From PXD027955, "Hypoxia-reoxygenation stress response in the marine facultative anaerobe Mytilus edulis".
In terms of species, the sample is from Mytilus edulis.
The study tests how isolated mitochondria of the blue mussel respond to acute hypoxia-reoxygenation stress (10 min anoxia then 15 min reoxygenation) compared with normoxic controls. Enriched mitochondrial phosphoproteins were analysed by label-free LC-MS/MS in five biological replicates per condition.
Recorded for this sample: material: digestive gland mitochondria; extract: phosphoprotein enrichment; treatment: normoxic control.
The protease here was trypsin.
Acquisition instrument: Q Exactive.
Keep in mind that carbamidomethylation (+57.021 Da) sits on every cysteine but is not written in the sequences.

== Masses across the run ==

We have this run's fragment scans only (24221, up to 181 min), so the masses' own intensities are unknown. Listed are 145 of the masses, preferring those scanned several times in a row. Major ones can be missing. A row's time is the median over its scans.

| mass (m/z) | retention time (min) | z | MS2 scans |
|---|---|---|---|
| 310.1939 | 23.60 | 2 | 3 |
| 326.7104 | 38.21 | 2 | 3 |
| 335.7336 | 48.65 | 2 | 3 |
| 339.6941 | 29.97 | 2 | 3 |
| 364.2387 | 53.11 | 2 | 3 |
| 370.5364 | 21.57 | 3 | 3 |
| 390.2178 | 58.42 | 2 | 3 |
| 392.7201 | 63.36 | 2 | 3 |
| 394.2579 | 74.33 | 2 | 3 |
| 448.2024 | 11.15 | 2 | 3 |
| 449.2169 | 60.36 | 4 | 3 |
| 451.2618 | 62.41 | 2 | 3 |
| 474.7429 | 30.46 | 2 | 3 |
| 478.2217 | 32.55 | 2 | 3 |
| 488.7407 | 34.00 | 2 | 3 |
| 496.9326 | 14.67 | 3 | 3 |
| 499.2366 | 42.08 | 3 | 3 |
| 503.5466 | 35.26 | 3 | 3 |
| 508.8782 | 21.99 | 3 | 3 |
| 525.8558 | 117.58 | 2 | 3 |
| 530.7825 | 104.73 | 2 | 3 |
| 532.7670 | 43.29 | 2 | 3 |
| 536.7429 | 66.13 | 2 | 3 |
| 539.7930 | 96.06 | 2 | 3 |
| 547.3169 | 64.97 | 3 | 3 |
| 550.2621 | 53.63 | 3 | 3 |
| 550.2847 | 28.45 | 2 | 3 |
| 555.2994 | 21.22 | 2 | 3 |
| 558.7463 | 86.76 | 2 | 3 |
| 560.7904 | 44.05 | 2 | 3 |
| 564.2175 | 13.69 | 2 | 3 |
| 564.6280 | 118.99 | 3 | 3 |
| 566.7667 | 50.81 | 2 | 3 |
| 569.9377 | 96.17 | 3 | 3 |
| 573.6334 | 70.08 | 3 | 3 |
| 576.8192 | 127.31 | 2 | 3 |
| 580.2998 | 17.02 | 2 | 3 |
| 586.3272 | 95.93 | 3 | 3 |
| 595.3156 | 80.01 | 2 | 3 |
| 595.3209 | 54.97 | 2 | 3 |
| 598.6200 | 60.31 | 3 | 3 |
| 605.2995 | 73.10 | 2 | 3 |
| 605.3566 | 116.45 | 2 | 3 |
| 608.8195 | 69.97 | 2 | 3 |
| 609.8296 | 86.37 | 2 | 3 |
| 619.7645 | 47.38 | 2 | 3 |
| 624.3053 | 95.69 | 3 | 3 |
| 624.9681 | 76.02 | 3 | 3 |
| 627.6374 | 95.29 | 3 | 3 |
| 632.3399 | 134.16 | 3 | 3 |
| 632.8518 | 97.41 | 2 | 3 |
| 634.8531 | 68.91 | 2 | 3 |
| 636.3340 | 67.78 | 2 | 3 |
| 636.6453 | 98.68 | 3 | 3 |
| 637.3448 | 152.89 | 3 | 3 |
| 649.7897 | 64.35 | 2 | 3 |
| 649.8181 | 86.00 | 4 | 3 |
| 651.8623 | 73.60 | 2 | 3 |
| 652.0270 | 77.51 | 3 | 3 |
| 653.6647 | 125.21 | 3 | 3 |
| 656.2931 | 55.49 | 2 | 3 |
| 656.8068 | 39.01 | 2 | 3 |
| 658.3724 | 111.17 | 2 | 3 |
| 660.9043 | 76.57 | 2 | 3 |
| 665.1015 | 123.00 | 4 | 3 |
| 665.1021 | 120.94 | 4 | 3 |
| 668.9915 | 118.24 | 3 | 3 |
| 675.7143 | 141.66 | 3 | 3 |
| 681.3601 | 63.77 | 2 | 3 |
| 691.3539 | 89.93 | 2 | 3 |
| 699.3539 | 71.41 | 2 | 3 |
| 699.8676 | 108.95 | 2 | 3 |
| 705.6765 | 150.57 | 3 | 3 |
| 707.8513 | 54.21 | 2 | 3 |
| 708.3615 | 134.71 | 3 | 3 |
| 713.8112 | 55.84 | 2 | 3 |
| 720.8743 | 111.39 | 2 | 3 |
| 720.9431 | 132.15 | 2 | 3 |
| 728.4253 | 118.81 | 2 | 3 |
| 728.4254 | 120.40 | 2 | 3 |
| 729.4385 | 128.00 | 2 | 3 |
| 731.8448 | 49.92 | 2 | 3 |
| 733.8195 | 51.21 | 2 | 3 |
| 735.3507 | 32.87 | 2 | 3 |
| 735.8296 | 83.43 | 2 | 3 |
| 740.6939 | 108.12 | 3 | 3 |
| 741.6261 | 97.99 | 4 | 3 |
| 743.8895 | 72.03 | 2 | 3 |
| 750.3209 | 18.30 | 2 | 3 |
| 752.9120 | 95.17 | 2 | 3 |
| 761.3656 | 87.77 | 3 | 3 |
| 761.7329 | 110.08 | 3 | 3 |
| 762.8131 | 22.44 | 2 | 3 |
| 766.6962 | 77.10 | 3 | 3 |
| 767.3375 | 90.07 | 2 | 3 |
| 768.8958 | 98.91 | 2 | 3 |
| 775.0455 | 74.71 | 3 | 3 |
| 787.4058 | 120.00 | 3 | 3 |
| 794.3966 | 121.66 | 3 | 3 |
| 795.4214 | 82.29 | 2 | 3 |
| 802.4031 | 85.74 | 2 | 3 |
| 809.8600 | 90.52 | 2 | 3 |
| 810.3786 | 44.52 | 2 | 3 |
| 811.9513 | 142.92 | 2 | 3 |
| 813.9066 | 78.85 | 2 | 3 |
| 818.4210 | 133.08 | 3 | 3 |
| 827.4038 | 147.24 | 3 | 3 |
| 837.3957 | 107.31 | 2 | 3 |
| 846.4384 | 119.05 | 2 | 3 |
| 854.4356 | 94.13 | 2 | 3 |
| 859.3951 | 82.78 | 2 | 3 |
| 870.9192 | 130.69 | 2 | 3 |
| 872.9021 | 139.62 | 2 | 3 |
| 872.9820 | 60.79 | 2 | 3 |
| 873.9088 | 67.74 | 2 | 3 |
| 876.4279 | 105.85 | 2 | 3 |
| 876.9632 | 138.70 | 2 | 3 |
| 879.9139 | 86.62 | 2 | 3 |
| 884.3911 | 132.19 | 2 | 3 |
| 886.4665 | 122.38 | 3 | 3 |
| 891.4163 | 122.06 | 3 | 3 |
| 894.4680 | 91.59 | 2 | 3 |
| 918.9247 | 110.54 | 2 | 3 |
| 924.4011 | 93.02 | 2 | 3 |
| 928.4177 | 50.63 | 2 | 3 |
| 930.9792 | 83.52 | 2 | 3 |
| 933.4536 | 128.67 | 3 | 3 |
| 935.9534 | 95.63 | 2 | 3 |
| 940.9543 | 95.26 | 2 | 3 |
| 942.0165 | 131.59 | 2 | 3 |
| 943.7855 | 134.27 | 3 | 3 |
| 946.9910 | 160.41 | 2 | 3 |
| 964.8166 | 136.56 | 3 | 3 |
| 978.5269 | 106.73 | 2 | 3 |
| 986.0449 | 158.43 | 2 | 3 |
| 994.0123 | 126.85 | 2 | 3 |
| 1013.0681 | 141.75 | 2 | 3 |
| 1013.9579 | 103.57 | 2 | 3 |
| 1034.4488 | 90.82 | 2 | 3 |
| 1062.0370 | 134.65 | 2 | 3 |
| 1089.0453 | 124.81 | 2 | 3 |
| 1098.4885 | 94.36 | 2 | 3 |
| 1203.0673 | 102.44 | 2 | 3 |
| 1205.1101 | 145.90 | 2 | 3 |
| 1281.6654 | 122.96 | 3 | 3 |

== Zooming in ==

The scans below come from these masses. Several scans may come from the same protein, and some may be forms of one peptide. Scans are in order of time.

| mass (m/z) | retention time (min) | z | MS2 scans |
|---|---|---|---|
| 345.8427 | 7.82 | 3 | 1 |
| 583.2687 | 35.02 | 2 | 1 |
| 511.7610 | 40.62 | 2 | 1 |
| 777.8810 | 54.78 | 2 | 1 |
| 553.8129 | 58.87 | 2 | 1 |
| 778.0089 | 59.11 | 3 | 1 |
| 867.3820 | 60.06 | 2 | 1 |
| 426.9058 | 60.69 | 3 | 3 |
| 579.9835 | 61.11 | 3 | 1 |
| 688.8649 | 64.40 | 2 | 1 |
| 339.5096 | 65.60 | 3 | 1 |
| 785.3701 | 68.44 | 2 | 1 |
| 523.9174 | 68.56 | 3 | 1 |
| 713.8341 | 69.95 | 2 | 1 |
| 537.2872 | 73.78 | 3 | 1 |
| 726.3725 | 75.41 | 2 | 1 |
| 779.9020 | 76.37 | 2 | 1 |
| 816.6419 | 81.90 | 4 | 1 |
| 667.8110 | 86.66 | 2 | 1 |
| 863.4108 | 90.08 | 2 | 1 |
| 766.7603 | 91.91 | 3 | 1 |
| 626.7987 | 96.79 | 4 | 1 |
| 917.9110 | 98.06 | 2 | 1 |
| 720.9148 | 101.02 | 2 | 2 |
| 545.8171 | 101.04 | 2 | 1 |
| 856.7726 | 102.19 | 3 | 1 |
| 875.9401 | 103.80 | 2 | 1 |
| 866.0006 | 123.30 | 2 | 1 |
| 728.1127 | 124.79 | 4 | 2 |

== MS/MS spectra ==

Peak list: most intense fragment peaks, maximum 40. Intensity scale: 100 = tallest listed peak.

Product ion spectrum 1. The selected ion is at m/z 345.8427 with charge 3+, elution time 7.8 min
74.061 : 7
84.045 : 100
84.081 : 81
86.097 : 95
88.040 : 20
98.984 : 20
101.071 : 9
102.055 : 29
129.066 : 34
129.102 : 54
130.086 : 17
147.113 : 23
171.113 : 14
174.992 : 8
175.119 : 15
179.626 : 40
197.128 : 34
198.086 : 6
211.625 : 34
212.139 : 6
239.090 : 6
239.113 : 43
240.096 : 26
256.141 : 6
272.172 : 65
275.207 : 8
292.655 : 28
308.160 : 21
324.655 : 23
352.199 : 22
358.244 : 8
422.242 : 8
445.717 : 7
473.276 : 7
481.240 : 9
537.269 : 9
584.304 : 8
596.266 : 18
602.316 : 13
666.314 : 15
Interpreted peaks:
74.061	y1++
84.045	imm(E-H2O)
84.081	imm(K-NH3)
86.097	imm(L/I)
88.040	imm(D)
101.071	a1
102.055	imm(E)
129.102	y1-H2O
130.086	y1-NH3
147.113	y1
179.626	y3-CH4SO++
211.625	y3++
239.113	b2-H2O
240.096	b2-NH3
275.207	y2
324.655	y5-H2O++
352.199	b3-H2O
358.244	y3-CH4SO
422.242	y3
445.717	y7-NH3++
481.240	b4-H2O
537.269	y4
596.266	b5-H2O
602.316	y5-CH4SO
666.314	y5
Proposed sequence: QQIEDM(+15.99)KK
Confidence: secure, 99%
Protein: Uncharacterized protein (MEDL_21196, A0A8S3RE56)

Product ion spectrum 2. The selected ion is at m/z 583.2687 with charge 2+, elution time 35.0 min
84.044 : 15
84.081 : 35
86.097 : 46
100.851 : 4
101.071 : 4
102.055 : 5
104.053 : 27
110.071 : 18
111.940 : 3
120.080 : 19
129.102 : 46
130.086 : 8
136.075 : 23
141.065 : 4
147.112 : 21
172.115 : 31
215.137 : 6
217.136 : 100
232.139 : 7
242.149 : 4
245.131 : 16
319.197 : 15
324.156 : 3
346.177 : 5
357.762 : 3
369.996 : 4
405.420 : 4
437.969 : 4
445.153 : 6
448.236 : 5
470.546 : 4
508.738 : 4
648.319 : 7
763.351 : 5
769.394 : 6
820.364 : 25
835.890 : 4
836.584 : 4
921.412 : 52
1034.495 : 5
Interpreted peaks:
84.044	imm(E-H2O)
84.081	imm(K-NH3)
86.097	imm(L/I)
102.055	imm(E)
104.053	imm(M)
129.102	y1-H2O
130.086	y1-NH3
147.112	y1
215.137	internal-LT
217.136	a2
245.131	b2
319.197	y3
346.177	b3
445.153	internal-DAEE
448.236	y4
648.319	y6
763.351	y7
820.364	y8
921.412	y9
1034.495	y10
Proposed sequence: MLTGDAEETAK
Confidence: probable, 90%
Protein: Calcium-transporting ATPase (MEDL_54288, A0A8S3U8H4)

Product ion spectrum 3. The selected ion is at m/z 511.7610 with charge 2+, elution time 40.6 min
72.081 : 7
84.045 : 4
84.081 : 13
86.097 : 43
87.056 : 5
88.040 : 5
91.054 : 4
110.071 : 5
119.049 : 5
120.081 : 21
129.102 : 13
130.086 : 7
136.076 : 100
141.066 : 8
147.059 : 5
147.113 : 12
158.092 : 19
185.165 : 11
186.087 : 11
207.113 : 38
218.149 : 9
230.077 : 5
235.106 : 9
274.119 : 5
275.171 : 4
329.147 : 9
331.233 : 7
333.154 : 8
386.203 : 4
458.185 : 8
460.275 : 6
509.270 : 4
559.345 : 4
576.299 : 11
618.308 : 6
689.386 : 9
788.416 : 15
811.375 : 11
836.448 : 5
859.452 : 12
Interpreted peaks:
72.081	imm(V)
84.045	imm(E-H2O)
84.081	imm(K-NH3)
86.097	imm(L/I)
87.056	imm(N)
88.040	imm(D)
129.102	y1-H2O
130.086	y1-NH3
136.076	imm(Y)
147.113	y1
158.092	internal-AN-CO
186.087	internal-AN
207.113	a2
218.149	y2
230.077	internal-ND
235.106	b2
329.147	internal-NDV
331.233	y3
386.203	y7-NH3++
458.185	internal-NDVE
460.275	y4
559.345	y5
788.416	y7
859.452	y8
Proposed sequence: YANDVEIAK
Confidence: secure, 99%
Protein: FLOT (MEDL_56872, A0A8S3UFP1)

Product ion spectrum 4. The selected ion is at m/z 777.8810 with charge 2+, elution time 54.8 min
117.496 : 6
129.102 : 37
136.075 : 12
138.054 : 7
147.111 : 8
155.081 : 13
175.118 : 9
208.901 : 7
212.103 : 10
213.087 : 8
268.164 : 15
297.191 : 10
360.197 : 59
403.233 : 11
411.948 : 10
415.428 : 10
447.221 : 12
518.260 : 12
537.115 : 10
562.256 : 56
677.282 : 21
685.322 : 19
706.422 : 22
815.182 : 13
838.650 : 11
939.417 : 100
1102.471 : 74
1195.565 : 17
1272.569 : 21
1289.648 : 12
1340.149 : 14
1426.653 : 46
Interpreted peaks:
136.075	imm(Y)
155.081	internal-GP
175.118	y1
212.103	internal-GPG
268.164	internal-PGL
360.197	y3
562.256	y5
677.282	y6
685.322	y12++
939.417	y8
1102.471	y9
1195.565	b11
1272.569	y11
1426.653	y13
Proposed sequence: KGPGLYYVDSDGQR
Confidence: secure, 99%
Protein: Proteasome subunit beta (MEDL_25257, A0A8S3RX24)

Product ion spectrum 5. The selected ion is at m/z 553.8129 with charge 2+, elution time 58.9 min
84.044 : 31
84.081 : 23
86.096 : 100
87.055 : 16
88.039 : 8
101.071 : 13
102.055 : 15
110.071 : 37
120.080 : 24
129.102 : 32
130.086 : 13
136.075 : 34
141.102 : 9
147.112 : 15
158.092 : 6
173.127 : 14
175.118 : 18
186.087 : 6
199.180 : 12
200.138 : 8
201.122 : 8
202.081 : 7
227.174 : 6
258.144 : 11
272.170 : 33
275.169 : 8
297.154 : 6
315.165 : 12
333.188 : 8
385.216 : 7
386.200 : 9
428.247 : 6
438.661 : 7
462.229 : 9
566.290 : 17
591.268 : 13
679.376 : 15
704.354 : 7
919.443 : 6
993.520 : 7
Interpreted peaks:
84.044	imm(Q-NH3)
84.081	imm(K-NH3)
86.096	imm(L/I)
87.055	imm(N)
101.071	imm(Q)
129.102	y1-H2O
130.086	y1-NH3
136.075	imm(Y)
147.112	y1
173.127	a2
199.180	internal-LL-CO
201.122	b2
202.081	internal-SN
227.174	internal-LL
258.144	y2-NH3
275.169	y2
297.154	b3-H2O
315.165	b3
385.216	y3-H2O
386.200	y3-NH3
428.247	b4
566.290	y4
679.376	y5
Proposed sequence: LSNLLYQQK
Confidence: secure, 99%
Protein: Armadillo repeat-containing domain-containing protein (MEDL_34993, A0A8S3SIK3)

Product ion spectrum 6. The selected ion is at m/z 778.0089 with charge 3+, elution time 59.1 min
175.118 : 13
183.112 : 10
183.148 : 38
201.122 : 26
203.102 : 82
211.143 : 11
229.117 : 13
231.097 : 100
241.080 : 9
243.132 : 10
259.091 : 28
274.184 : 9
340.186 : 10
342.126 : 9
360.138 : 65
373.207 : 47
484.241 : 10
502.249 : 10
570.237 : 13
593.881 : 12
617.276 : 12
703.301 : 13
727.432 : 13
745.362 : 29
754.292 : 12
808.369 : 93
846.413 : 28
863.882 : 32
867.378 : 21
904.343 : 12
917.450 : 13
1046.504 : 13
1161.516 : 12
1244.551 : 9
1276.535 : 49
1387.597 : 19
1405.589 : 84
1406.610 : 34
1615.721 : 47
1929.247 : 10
Interpreted peaks:
183.148	internal-PI-CO
201.122	internal-EV-CO
203.102	a2
211.143	internal-PI
229.117	internal-EV
231.097	b2
241.080	internal-EE-H2O
243.132	internal-IE
259.091	internal-EE
340.186	internal-EPI
342.126	b3-H2O
360.138	b3
373.207	y3
484.241	y4-H2O
502.249	y4
570.237	b5-H2O
617.276	y5
703.301	y12++
745.362	y6
808.369	y14++
846.413	y7
863.882	y15-H2O++
917.450	y8
1046.504	y9
1161.516	y10
1276.535	y11
1387.597	y12-H2O
1405.589	y12
1615.721	y14
Proposed sequence: TEEVEEPIEDDEATKDEPEK
Confidence: secure, 99%
Protein: HSP90B (MEDL_30204, A0A8S3S5L7)

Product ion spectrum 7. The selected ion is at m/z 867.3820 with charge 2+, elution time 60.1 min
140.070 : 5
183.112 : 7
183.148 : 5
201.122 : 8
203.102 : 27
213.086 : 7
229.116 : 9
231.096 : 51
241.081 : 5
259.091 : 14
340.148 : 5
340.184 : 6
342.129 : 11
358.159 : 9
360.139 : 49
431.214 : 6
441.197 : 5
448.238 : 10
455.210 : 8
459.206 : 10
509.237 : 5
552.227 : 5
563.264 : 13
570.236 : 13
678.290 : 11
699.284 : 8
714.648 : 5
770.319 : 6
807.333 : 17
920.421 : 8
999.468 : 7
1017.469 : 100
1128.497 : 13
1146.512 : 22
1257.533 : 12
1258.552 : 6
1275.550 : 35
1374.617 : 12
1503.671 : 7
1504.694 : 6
Compared with scan 6, this peptide measures about 598.26 Da lighter. The peaks in common include that scan's b2 and b3. Shifted by that mass: that scan's y9 to 448.238 (y4 here), y10 to 563.264 (y5 here), y11 to 678.290 (y6 here), y12 to 807.333 (y7 here), y14 to 1017.469 (y9 here).
Interpreted peaks:
201.122	internal-EV-CO
203.102	a2
213.086	b2-H2O
229.116	internal-EV
231.096	b2
241.081	internal-EE-H2O
259.091	internal-EE
340.148	internal-EEV-H2O
340.184	internal-EPI
342.129	b3-H2O
358.159	internal-EEV
360.139	b3
431.214	y4-NH3
441.197	b4-H2O
448.238	y4
455.210	internal-VEEP
459.206	b4
509.237	y9++
563.264	y5
570.236	b5-H2O
678.290	y6
699.284	b6-H2O
807.333	y7
920.421	y8
1017.469	y9
1128.497	y10-H2O
1146.512	y10
1257.533	y11-H2O
1275.550	y11
1374.617	y12
1503.671	y13
Proposed sequence: TEEVEEPIEDDEATK
Confidence: secure, 99%
Protein: HSP90B (MEDL_30204, A0A8S3S5L7)

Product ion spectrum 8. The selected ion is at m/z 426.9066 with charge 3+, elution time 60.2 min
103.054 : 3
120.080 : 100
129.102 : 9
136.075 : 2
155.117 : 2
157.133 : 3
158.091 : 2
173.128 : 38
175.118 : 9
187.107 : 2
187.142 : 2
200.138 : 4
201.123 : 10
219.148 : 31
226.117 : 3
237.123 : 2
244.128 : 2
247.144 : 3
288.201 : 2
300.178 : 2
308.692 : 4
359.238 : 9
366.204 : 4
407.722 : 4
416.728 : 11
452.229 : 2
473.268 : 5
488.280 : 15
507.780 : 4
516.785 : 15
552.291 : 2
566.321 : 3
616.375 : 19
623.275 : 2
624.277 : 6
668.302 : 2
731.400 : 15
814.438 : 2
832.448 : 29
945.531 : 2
Interpreted peaks:
120.080	imm(F)
158.091	y1-NH3
173.128	internal-SL-CO
175.118	y1
187.107	internal-VS
201.123	internal-SL
219.148	a2
244.128	internal-DK
247.144	b2
288.201	y2
300.178	y5-NH3++
308.692	y5++
359.238	y3
366.204	y6++
407.722	y7-H2O++
416.728	y7++
473.268	y8++
488.280	y4
507.780	y9-H2O++
516.785	y9++
566.321	y10++
616.375	y5
731.400	y6
814.438	y7-H2O
832.448	y7
945.531	y8
Proposed sequence: FVSLTDKEALR
Confidence: secure, 99%
Protein: HSP90B (MEDL_30204, A0A8S3S5L7)

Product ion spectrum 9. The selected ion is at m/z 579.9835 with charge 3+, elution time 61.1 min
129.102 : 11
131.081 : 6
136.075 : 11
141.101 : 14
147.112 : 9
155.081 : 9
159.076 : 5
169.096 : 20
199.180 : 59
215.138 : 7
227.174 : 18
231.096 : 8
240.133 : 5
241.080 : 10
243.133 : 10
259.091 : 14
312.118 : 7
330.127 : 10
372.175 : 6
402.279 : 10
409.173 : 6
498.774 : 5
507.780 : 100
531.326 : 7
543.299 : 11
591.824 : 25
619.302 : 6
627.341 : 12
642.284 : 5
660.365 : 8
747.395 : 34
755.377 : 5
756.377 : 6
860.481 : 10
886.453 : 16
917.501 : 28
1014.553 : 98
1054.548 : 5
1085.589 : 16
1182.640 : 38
Interpreted peaks:
129.102	y1-H2O
141.101	internal-AP-CO
147.112	y1
155.081	internal-PG
169.096	internal-AP
199.180	a2
215.138	internal-IE-CO
227.174	b2
231.096	internal-EE-CO
240.133	internal-APA
241.080	internal-EE-H2O
243.133	internal-IE
259.091	internal-EE
312.118	internal-EEA-H2O
330.127	internal-EEA
372.175	internal-IEE
402.279	y3
498.774	y9-H2O++
507.780	y9++
531.326	y4
543.299	y10++
591.824	y11++
627.341	y12++
660.365	y5
747.395	y6
860.481	y7
917.501	y8
1014.553	y9
1085.589	y10
1182.640	y11
Proposed sequence: IIEEAPAPGLSEEVRK
Confidence: secure, 99%
Protein: E6.4.1.4A (MEDL_48741, A0A8S3TR18)

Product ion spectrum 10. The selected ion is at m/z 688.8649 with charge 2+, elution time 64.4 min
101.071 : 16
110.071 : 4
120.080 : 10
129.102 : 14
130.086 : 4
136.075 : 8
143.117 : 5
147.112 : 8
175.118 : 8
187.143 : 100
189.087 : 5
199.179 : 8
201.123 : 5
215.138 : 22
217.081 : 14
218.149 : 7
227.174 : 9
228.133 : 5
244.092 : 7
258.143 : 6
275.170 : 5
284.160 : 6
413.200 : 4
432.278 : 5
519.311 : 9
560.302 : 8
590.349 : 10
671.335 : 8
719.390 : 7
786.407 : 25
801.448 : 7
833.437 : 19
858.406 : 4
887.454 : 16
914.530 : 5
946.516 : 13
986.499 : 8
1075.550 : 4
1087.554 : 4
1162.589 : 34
Interpreted peaks:
129.102	y1-H2O
130.086	y1-NH3
147.112	y1
187.143	a2
189.087	internal-ST
201.123	y2-NH3
215.138	b2
217.081	internal-SE
218.149	y2
228.133	internal-LN
244.092	internal-NE
284.160	b3-H2O
413.200	b4-H2O
432.278	y4
519.311	y5
590.349	y6
719.390	y7
833.437	y8
946.516	y9
1075.550	y10
1162.589	y11
Proposed sequence: TISELNEASTIAK
Confidence: secure, 99%
Protein: Uncharacterized protein (MEDL_21196, A0A8S3RE56)

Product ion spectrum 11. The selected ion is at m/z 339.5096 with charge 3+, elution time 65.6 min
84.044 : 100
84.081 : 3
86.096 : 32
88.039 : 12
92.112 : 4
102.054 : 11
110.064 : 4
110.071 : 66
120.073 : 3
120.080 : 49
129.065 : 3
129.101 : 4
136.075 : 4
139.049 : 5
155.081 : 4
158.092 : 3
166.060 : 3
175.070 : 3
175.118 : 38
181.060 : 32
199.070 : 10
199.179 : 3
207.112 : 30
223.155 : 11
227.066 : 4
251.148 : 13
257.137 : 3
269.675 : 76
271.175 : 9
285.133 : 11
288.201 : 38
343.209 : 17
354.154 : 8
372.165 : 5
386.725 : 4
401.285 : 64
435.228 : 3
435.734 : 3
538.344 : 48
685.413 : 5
Interpreted peaks:
84.044	imm(E-H2O)
86.096	imm(L/I)
88.039	imm(D)
102.054	a1
110.071	imm(H)
120.080	imm(F)
158.092	y1-NH3
175.118	y1
223.155	internal-HI-CO
227.066	b2-H2O
251.148	internal-HI
257.137	internal-FH-CO
269.675	y4++
271.175	y2-NH3
285.133	internal-FH
288.201	y2
343.209	y5++
354.154	internal-SFH-H2O
372.165	internal-SFH
386.725	y6++
401.285	y3
435.228	y7-H2O++
435.734	y7-H2O++ iso1
538.344	y4
685.413	y5
Proposed sequence: EDSFHILR
Confidence: secure, 99%
Protein: Uncharacterized protein (MEDL_46044, A0A8S3TIM8)

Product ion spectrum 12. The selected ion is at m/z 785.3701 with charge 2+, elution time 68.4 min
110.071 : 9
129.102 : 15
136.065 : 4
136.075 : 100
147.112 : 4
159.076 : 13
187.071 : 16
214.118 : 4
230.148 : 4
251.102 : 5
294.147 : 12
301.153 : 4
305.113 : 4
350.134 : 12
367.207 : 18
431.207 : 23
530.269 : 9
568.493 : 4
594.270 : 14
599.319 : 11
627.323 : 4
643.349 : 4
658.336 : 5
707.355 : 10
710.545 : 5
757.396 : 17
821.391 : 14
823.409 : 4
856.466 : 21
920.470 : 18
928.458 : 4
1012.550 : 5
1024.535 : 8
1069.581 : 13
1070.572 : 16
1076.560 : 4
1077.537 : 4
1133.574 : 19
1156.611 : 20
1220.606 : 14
Interpreted peaks:
110.071	imm(H)
129.102	y1-H2O
136.075	imm(Y)
147.112	y1
159.076	a2
187.071	b2
214.118	internal-VN
230.148	y2-CH4SO
251.102	internal-YS
294.147	y2
301.153	internal-SGGV
350.134	b3
367.207	y3-CH4SO
431.207	y3
530.269	y9-NH3++
594.270	y4
707.355	y5
757.396	y6-CH4SO
821.391	y6
856.466	y7-CH4SO
920.470	y7
1012.550	y9-CH4SO
1069.581	y10-CH4SO
1076.560	y9
1133.574	y10
1156.611	y11-CH4SO
1220.606	y11
Proposed sequence: DAYSGGVVNLYHM(+15.99)K
Confidence: secure, 99%
Protein: Proteasome subunit beta (MEDL_25257, A0A8S3RX24)

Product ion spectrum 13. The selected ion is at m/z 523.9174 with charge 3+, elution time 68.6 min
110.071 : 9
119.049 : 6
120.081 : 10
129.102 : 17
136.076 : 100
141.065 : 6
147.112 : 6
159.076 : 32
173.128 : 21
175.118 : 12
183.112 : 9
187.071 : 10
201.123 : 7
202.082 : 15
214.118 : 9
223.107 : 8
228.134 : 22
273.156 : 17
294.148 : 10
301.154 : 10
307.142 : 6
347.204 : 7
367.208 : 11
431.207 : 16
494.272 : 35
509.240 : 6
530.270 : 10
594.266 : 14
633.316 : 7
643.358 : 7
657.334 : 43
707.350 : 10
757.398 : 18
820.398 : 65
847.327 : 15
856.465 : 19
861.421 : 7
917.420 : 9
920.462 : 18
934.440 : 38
Same neutral mass as scan 12, at another charge and at about the same time. The peaks in common include that scan's b2, y1, y2, y3, y4, y5 and y7.
Interpreted peaks:
110.071	imm(H)
129.102	y1-H2O
136.076	imm(Y)
147.112	y1
159.076	a2
187.071	b2
202.082	internal-SGG
214.118	internal-GGV
294.148	y2
367.208	y3-CH4SO
431.207	y3
530.270	y9-NH3++
594.266	y4
643.358	y5-CH4SO
707.350	y5
757.398	y6-CH4SO
856.465	y7-CH4SO
920.462	y7
Proposed sequence: DAYSGGVVNLYHM(+15.99)K
Confidence: secure, 99%
Protein: Proteasome subunit beta (MEDL_25257, A0A8S3RX24)

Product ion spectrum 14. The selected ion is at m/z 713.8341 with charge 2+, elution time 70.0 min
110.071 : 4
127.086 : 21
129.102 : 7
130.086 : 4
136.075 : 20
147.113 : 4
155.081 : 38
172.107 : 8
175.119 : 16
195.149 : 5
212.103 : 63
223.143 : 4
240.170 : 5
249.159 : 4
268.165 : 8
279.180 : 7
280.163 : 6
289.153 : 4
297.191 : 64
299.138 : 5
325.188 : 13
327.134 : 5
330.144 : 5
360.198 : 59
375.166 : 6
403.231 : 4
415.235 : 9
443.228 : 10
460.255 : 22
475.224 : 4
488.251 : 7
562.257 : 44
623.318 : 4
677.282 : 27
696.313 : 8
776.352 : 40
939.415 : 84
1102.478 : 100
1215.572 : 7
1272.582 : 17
Against scan 4, this peptide measures about 128.09 Da lighter. Recurring here: that scan's y1, y3, y5, y6, y8, y9 and y11.
Interpreted peaks:
127.086	a2
136.075	imm(Y)
155.081	b2
175.119	y1
212.103	b3
268.165	internal-PGL
297.191	a4
299.138	internal-YY-CO
325.188	b4
327.134	internal-YY
330.144	y6-H2O++
360.198	y3
460.255	a5
475.224	y4
488.251	b5
562.257	y5
677.282	y6
776.352	y7
939.415	y8
1102.478	y9
1215.572	y10
1272.582	y11
Proposed sequence: GPGLYYVDSDGQR
Confidence: secure, 99%
Protein: Proteasome subunit beta (MEDL_25257, A0A8S3RX24)

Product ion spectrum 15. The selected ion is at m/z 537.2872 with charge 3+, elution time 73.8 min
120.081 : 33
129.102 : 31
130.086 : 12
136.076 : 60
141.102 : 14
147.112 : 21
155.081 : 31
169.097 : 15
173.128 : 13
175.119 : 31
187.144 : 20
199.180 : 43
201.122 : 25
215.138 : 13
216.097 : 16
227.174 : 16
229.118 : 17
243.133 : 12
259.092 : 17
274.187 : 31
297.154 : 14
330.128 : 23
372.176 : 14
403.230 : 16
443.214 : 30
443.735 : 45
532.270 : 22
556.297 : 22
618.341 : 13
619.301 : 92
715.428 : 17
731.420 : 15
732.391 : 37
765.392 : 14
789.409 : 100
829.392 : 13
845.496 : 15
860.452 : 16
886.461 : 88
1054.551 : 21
Relative to scan 9, this peptide measures about 128.09 Da lighter. Recurring here: scan 9's b2. Shifted by that mass: that scan's y3 to 274.187 (y2 here), y4 to 403.230 (y3 here), y5 to 532.270 (y4 here), y6 to 619.301 (y5 here), y7 to 732.391 (y6 here).
Interpreted peaks:
141.102	internal-AP-CO
155.081	internal-PG
169.097	internal-AP
173.128	internal-LS-CO
175.119	y1
199.180	a2
201.122	internal-LS
215.138	internal-IE-CO
227.174	b2
229.118	internal-EV
243.133	internal-IE
259.092	internal-EE
274.187	y2
330.128	internal-EEA
372.176	internal-IEE
403.230	y3
443.214	internal-IEEA
443.735	y8++
532.270	y4
556.297	b5
619.301	y5
732.391	y6
789.409	y7
860.452	b9-H2O
886.461	y8
1054.551	y10
Proposed sequence: IIEEAPAPGLSEEVR
Confidence: secure, 99%
Protein: E6.4.1.4A (MEDL_48741, A0A8S3TR18)

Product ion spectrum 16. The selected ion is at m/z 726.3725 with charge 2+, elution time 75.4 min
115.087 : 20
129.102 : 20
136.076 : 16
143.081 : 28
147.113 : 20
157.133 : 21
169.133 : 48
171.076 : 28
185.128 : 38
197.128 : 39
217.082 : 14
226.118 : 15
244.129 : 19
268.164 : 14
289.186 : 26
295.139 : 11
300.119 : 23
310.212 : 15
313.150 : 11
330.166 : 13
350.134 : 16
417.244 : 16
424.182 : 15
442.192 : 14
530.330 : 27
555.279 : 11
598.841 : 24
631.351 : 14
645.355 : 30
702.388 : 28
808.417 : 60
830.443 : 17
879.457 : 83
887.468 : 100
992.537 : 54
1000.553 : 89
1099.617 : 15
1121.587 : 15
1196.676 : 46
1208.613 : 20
Interpreted peaks:
115.087	a2
129.102	y1-H2O
136.076	imm(Y)
143.081	b2
147.113	y1
217.082	internal-SE
226.118	b3-H2O
244.129	b3
289.186	y3
313.150	b4-H2O
330.166	internal-SEL
350.134	internal-AYD
417.244	y4
442.192	b5-H2O
530.330	y5
555.279	b6-H2O
645.355	y6
808.417	y7
879.457	y8
992.537	y9
1121.587	y10
1208.613	y11
Proposed sequence: AATSELAYDLQAAK
Confidence: secure, 99%
Protein: FLOT (MEDL_56872, A0A8S3UFP1)
Apparently also in the isolation window: ALAPVLGQANATGLR (2+, m/z 726.42): b2 185.128, y6 631.351, y7 702.388, y8 830.443, y9 887.468, y10 1000.553, y11 1099.617, y12 1196.676

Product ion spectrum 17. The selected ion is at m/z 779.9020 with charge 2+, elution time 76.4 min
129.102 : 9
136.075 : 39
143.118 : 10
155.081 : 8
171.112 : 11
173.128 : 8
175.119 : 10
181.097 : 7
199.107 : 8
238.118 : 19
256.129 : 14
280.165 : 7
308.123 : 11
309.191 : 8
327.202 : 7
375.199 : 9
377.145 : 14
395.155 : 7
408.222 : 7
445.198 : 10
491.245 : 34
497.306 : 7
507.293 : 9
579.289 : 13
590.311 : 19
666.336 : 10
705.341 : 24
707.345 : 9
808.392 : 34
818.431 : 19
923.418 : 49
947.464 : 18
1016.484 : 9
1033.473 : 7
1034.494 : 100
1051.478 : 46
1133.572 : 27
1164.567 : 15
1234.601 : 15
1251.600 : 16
Interpreted peaks:
129.102	y1-H2O
143.118	a2
155.081	internal-GP
171.112	b2
181.097	internal-PT-H2O
199.107	internal-PT
238.118	internal-GPT-H2O
256.129	internal-GPT
408.222	b5-H2O
491.245	y4
507.293	b6-H2O
590.311	y5
666.336	y12++
705.341	y6
818.431	y7
947.464	y8
1016.484	y9-H2O
1034.494	y9
1133.572	y10
1234.601	y11
Proposed sequence: GLGPTVSEIDVSQEK
Confidence: secure, 99%
Protein: Isochorismatase-like domain-containing protein (MEDL_25977, A0A8S3RR43)

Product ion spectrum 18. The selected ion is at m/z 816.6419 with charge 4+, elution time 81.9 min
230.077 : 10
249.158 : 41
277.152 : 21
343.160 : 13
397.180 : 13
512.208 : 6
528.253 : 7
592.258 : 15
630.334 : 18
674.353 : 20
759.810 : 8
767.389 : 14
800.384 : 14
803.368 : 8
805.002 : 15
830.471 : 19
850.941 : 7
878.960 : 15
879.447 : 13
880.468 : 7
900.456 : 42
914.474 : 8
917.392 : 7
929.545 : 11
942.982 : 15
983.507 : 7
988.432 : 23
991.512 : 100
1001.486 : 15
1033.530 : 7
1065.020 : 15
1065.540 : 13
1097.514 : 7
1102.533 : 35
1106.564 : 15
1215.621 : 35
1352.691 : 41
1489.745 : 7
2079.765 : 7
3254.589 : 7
Interpreted peaks:
249.158	a2
277.152	b2
397.180	internal-PNNA
592.258	b5
674.353	y6
803.368	b7
878.960	y16++
900.456	y8
914.474	y17++
917.392	b8
942.982	y18++
983.507	y9-H2O
988.432	b9
991.512	y19++
1001.486	y9
1065.020	y20++
1102.533	y10
1215.621	y11
1352.691	y12
1489.745	y13
Proposed sequence: IYAEDPNNAFM(+15.99)PGAGPLHHLTTPEASQNVR
Confidence: secure, 99%
Protein: E6.4.1.4A (MEDL_48741, A0A8S3TR18)

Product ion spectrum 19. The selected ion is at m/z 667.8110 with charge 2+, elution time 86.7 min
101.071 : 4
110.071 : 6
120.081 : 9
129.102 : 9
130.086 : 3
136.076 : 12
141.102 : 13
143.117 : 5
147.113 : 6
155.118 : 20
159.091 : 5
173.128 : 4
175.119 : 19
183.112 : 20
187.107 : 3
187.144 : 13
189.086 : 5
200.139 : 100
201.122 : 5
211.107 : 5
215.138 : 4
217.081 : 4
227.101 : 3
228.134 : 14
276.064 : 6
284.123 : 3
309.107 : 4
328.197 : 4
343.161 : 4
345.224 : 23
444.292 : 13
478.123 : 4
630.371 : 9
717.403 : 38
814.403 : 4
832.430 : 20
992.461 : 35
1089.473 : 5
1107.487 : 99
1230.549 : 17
Interpreted peaks:
159.091	imm(W)
175.119	y1
200.139	a2
211.107	b2-NH3
228.134	b2
276.064	internal-DC
328.197	y3-NH3
343.161	b3
345.224	y3
444.292	y4
478.123	internal-DCDS
630.371	y5
717.403	y6
832.430	y7
992.461	y8
1089.473	y9-H2O
1107.487	y9
Proposed sequence: NIDCDSWVGIR
Confidence: secure, 99%
Protein: Uncharacterized protein (MEDL_14504, A0A8S3QSV0)

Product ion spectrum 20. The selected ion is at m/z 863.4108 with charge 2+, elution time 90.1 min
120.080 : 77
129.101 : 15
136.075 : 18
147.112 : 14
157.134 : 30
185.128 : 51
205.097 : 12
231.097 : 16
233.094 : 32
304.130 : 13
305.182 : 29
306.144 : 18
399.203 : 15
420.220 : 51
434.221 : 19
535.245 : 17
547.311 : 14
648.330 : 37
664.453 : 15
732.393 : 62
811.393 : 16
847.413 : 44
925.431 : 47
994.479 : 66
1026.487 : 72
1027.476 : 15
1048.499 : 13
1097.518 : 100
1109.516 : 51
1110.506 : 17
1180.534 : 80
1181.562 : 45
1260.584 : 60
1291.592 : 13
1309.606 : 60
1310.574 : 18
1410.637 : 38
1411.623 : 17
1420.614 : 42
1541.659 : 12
Interpreted peaks:
120.080	imm(F)
129.101	y1-H2O
147.112	y1
157.134	a2
185.128	b2
231.097	internal-TE
233.094	internal-MT
304.130	internal-AMT
305.182	y3
399.203	b4-H2O
434.221	y4
547.311	y5
732.393	y7
847.413	y8
994.479	y9
1109.516	y10
1180.534	y11
1291.592	y12-H2O
1309.606	y12
1410.637	y13
1541.659	y14
Proposed sequence: IAMTEADFDGQLESAK
Confidence: probable, 90%
Protein: E6.4.1.4A (MEDL_48741, A0A8S3TR18)

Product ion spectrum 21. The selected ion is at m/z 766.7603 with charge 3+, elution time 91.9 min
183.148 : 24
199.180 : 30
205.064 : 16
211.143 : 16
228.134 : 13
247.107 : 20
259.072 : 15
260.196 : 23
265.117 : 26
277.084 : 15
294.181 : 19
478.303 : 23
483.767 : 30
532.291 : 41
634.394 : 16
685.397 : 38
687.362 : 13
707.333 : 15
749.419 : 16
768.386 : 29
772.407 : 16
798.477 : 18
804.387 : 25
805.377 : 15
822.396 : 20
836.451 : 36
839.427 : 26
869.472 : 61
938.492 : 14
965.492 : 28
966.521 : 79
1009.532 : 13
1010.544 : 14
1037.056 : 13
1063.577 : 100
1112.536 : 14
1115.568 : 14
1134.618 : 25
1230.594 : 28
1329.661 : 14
Interpreted peaks:
183.148	internal-IP-CO
199.180	a2
211.143	internal-IP
228.134	internal-LN
260.196	y2
483.767	y9++
532.291	y10++
772.407	y7
869.472	y8
966.521	y9
1063.577	y10
1134.618	y11
Proposed sequence: IIPILNTNDAVAPPPGPDKDLK
Confidence: uncertain, 40%

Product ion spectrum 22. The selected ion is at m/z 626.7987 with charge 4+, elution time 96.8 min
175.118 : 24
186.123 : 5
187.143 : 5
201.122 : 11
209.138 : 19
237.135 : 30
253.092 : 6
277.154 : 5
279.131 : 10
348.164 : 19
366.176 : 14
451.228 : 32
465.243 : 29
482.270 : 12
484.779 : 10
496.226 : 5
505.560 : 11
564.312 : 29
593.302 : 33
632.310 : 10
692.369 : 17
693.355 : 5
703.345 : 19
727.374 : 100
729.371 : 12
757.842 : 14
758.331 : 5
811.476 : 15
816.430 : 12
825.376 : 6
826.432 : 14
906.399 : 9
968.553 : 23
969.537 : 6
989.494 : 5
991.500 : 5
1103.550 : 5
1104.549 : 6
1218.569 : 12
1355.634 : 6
Interpreted peaks:
175.118	y1
209.138	a2
237.135	b2
253.092	internal-DH
277.154	internal-YL
348.164	b3-H2O
366.176	b3
451.228	y3
465.243	b4
505.560	b13+++
564.312	y4
593.302	b5
692.369	b6
727.374	y5
757.842	b13++
906.399	y14++
989.494	y7
1103.550	y8
1104.549	y8 iso1
1218.569	y9
1355.634	y10
Proposed sequence: HVEVQVFGDHHDNYVYLFER as its M+1 isotope
Confidence: secure, 99%
Protein: E6.4.1.4A (MEDL_48741, A0A8S3TR18)

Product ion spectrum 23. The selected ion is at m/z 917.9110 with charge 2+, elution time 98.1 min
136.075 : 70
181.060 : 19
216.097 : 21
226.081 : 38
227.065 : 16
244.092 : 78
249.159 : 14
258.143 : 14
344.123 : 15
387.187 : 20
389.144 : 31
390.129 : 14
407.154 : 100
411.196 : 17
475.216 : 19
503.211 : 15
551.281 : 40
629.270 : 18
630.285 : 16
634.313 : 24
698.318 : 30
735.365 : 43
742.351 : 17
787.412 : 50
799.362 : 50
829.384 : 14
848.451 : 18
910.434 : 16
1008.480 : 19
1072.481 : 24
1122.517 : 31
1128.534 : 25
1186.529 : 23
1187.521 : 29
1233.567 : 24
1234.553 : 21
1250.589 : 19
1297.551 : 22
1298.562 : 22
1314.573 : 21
Interpreted peaks: none made
Proposed sequence: not identified
Several fragments fit a peptide of similar m/z: AYHEQLSVAEITNACFEPANQMVK (3+, m/z 917.44): b5 629.270, b6 742.351, y7 787.412, b7 829.384, b10 1128.534

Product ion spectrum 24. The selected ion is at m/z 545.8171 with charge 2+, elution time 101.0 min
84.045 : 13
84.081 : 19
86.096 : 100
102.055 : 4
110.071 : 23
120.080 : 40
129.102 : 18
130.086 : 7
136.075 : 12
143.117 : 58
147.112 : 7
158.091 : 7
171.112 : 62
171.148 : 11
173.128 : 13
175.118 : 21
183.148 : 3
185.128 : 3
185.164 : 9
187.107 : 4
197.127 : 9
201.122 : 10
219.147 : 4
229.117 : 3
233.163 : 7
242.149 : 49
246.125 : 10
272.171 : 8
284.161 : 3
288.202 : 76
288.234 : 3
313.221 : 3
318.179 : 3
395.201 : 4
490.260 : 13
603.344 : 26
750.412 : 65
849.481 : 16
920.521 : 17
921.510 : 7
Interpreted peaks: none made
Proposed sequence: no reliable match

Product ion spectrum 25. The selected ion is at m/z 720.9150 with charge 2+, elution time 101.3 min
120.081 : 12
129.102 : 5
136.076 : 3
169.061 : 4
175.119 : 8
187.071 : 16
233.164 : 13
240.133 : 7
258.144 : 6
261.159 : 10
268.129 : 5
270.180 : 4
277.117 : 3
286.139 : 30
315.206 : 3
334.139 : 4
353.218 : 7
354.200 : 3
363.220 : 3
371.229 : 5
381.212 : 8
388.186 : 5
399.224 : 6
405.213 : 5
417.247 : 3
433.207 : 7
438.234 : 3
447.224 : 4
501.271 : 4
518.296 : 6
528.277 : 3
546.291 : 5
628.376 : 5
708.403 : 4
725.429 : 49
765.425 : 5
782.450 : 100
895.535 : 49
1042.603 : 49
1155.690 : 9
Interpreted peaks:
120.081	imm(F)
169.061	b2-H2O
175.119	y1
187.071	b2
233.164	internal-IF-CO
258.144	a3
261.159	internal-IF
268.129	b3-H2O
270.180	internal-GVI
286.139	b3
363.220	y7++
371.229	a4
381.212	b4-H2O
399.224	b4
417.247	internal-GVIF
438.234	internal-PPATA
518.296	a5
528.277	b5-H2O
546.291	b5
628.376	y6
708.403	y7-NH3
725.429	y7
765.425	y8-NH3
782.450	y8
895.535	y9
1042.603	y10
1155.690	y11
Proposed sequence: EGVIFIGPPATAIR
Confidence: secure, 99%
Protein: E6.4.1.4A (MEDL_48741, A0A8S3TR18)

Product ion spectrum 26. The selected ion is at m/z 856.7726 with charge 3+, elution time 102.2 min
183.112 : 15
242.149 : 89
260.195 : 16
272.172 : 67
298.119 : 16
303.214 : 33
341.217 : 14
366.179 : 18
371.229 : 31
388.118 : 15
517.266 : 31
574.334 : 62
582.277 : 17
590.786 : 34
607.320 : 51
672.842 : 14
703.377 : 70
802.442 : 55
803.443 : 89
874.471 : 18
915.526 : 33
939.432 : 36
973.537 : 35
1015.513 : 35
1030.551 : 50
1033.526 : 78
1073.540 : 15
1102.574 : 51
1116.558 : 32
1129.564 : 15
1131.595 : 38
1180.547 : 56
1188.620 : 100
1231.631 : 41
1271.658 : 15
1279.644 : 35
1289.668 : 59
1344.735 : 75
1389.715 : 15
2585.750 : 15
Interpreted peaks:
242.149	b2
260.195	y2
341.217	b3
371.229	y3-NH3
517.266	b9++
574.334	y4
582.277	b10-NH3++
590.786	b10++
607.320	b5
703.377	y5
802.442	y6
803.443	b7
915.526	y7
1015.513	b9-H2O
1030.551	y8
1033.526	b9
1116.558	b10-CH4SO
1131.595	y9
1180.547	b10
1188.620	y10
1271.658	y11-H2O
1279.644	b11
1289.668	y11
Proposed sequence: LQVEHPVTEM(+15.99)VTGTDLVEWQIK
Confidence: secure, 99%
Protein: E6.4.1.4A (MEDL_48741, A0A8S3TR18)

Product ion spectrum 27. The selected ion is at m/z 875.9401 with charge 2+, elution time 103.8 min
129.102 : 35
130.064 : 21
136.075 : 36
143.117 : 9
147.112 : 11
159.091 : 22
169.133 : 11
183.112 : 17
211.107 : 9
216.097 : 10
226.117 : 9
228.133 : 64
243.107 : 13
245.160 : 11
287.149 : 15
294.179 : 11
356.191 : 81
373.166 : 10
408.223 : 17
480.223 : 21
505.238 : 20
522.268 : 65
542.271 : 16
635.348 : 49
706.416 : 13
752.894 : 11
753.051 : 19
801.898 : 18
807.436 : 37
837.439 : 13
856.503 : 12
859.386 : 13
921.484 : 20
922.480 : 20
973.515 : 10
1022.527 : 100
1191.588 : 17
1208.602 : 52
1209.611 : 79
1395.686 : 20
Interpreted peaks:
129.102	y1-H2O
147.112	y1
159.091	imm(W)
211.107	b2-NH3
216.097	internal-TN
228.133	b2
243.107	internal-NQ
294.179	y2
356.191	b3
373.166	internal-WW
408.223	y3
505.238	y4-NH3
522.268	y4
542.271	b4
635.348	y5
807.436	y7
921.484	y8
922.480	y8 iso1
1022.527	y9
1191.588	y10-NH3
1208.602	y10
1209.611	y10 iso1
Proposed sequence: LNQWWTNTAINNFK as its M+1 isotope
Confidence: probable, 90%
Protein: MMEL1 (MEDL_17309, A0A8S3R7I6)

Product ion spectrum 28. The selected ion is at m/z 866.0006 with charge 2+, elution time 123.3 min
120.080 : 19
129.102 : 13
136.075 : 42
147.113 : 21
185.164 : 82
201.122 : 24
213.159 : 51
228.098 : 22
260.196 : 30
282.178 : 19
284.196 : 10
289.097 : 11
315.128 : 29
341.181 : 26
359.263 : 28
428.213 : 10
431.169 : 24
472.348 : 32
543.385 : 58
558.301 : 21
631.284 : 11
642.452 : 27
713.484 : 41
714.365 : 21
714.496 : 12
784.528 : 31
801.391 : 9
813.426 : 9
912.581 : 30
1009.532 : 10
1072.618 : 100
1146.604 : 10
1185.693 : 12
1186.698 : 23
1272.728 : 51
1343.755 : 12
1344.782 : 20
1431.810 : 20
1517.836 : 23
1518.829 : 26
Interpreted peaks:
129.102	y1-H2O
147.113	y1
185.164	a2
201.122	internal-LS
213.159	b2
260.196	y2
282.178	b3-H2O
284.196	internal-VAL
289.097	internal-CQ
359.263	y3
431.169	internal-CQAA
472.348	y4
543.385	y5
642.452	y6
713.484	y7
784.528	y8
912.581	y9
1072.618	y10
1185.693	y11
1186.698	y11 iso1
1272.728	y12
1343.755	y13
1517.836	y15
1518.829	y15 iso1
Proposed sequence: VLSSASICQAAVALVLK as its M+1 isotope
Confidence: secure, 99%
Protein: E6.4.1.4A (MEDL_48741, A0A8S3TR18)

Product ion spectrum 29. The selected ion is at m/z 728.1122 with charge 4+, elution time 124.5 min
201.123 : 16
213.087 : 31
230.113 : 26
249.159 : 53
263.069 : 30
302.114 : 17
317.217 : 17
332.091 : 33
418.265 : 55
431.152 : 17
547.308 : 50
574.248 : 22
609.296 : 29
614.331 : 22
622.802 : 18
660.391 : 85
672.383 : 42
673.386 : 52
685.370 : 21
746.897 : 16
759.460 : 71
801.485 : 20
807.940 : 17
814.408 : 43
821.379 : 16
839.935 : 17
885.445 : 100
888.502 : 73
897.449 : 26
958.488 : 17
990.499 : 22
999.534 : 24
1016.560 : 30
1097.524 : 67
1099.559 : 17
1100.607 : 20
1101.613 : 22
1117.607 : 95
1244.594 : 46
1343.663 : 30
Interpreted peaks: none made
Proposed sequence: no reliable match

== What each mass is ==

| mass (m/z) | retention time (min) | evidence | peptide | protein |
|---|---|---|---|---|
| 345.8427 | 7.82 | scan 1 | QQIEDM(+15.99)KK | Uncharacterized protein (A0A8S3RE56) |
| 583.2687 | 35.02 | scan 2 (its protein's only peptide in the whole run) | MLTGDAEETAK | Calcium-transporting ATPase (A0A8S3U8H4) (rests on one peptide) |
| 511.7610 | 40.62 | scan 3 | YANDVEIAK | FLOT (A0A8S3UFP1) |
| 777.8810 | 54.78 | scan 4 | KGPGLYYVDSDGQR | Proteasome subunit beta (A0A8S3RX24) |
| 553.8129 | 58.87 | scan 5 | LSNLLYQQK | Armadillo repeat-containing domain-containing protein (A0A8S3SIK3) |
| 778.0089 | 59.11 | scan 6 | TEEVEEPIEDDEATKDEPEK | HSP90B (A0A8S3S5L7) |
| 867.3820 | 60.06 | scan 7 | TEEVEEPIEDDEATK | HSP90B (A0A8S3S5L7) |
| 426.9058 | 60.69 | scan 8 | FVSLTDKEALR | HSP90B (A0A8S3S5L7) |
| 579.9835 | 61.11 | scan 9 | IIEEAPAPGLSEEVRK | E6.4.1.4A (A0A8S3TR18) |
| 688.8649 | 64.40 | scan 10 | TISELNEASTIAK | Uncharacterized protein (A0A8S3RE56) |
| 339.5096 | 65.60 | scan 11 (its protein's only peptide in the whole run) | EDSFHILR | Uncharacterized protein (A0A8S3TIM8) (rests on one peptide) |
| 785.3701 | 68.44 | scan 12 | DAYSGGVVNLYHM(+15.99)K | Proteasome subunit beta (A0A8S3RX24) |
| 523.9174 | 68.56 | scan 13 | DAYSGGVVNLYHM(+15.99)K | Proteasome subunit beta (A0A8S3RX24) |
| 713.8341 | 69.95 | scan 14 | GPGLYYVDSDGQR | Proteasome subunit beta (A0A8S3RX24) |
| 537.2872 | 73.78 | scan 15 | IIEEAPAPGLSEEVR | E6.4.1.4A (A0A8S3TR18) |
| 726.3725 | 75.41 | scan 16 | AATSELAYDLQAAK | FLOT (A0A8S3UFP1) |
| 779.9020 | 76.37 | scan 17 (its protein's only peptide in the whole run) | GLGPTVSEIDVSQEK | Isochorismatase-like domain-containing protein (A0A8S3RR43) (rests on one peptide) |
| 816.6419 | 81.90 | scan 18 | IYAEDPNNAFM(+15.99)PGAGPLHHLTTPEASQNVR | E6.4.1.4A (A0A8S3TR18) |
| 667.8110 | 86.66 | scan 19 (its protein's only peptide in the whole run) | NIDCDSWVGIR | Uncharacterized protein (A0A8S3QSV0) (rests on one peptide) |
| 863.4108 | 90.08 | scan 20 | IAMTEADFDGQLESAK | E6.4.1.4A (A0A8S3TR18) |
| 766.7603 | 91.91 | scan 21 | IIPILNTNDAVAPPPGPDKDLK (only a guess) | - |
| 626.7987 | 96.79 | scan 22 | HVEVQVFGDHHDNYVYLFER as its M+1 isotope | E6.4.1.4A (A0A8S3TR18) |
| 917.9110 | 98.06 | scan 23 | unknown | - |
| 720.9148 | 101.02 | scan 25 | EGVIFIGPPATAIR | E6.4.1.4A (A0A8S3TR18) |
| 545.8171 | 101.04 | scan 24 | unknown | - |
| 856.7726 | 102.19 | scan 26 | LQVEHPVTEM(+15.99)VTGTDLVEWQIK | E6.4.1.4A (A0A8S3TR18) |
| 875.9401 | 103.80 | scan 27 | LNQWWTNTAINNFK as its M+1 isotope | MMEL1 (A0A8S3R7I6) |
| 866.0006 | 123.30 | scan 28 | VLSSASICQAAVALVLK as its M+1 isotope | E6.4.1.4A (A0A8S3TR18) |
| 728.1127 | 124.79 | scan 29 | unknown | - |

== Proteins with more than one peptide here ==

- Scans 1 and 10: 2 peptides of Uncharacterized protein (MEDL_21196, A0A8S3RE56). These scans cover residues 187-199 and 232-239 of its 271 residues.
- Scans 3 and 16: 2 peptides of FLOT (MEDL_56872, A0A8S3UFP1). These scans cover residues 230-238 and 258-271 of its 453 residues.
- Scans 4, 12, 13 and 14: 3 peptides of Proteasome subunit beta (MEDL_25257, A0A8S3RX24). These scans cover residues 175-188 and 235-248 of its 275 residues.
- Scans 6, 7 and 8: 3 peptides of HSP90B (MEDL_30204, A0A8S3S5L7). These scans cover residues 119-129 and 287-306 of its 312 residues.
- Scans 9, 15, 18, 20, 22, 25, 26 and 28: 8 peptides of E6.4.1.4A (MEDL_48741, A0A8S3TR18). These scans cover residues 118-131, 190-205, 228-247, 258-273, 313-334, 359-388 and 474-490 of its 700 residues.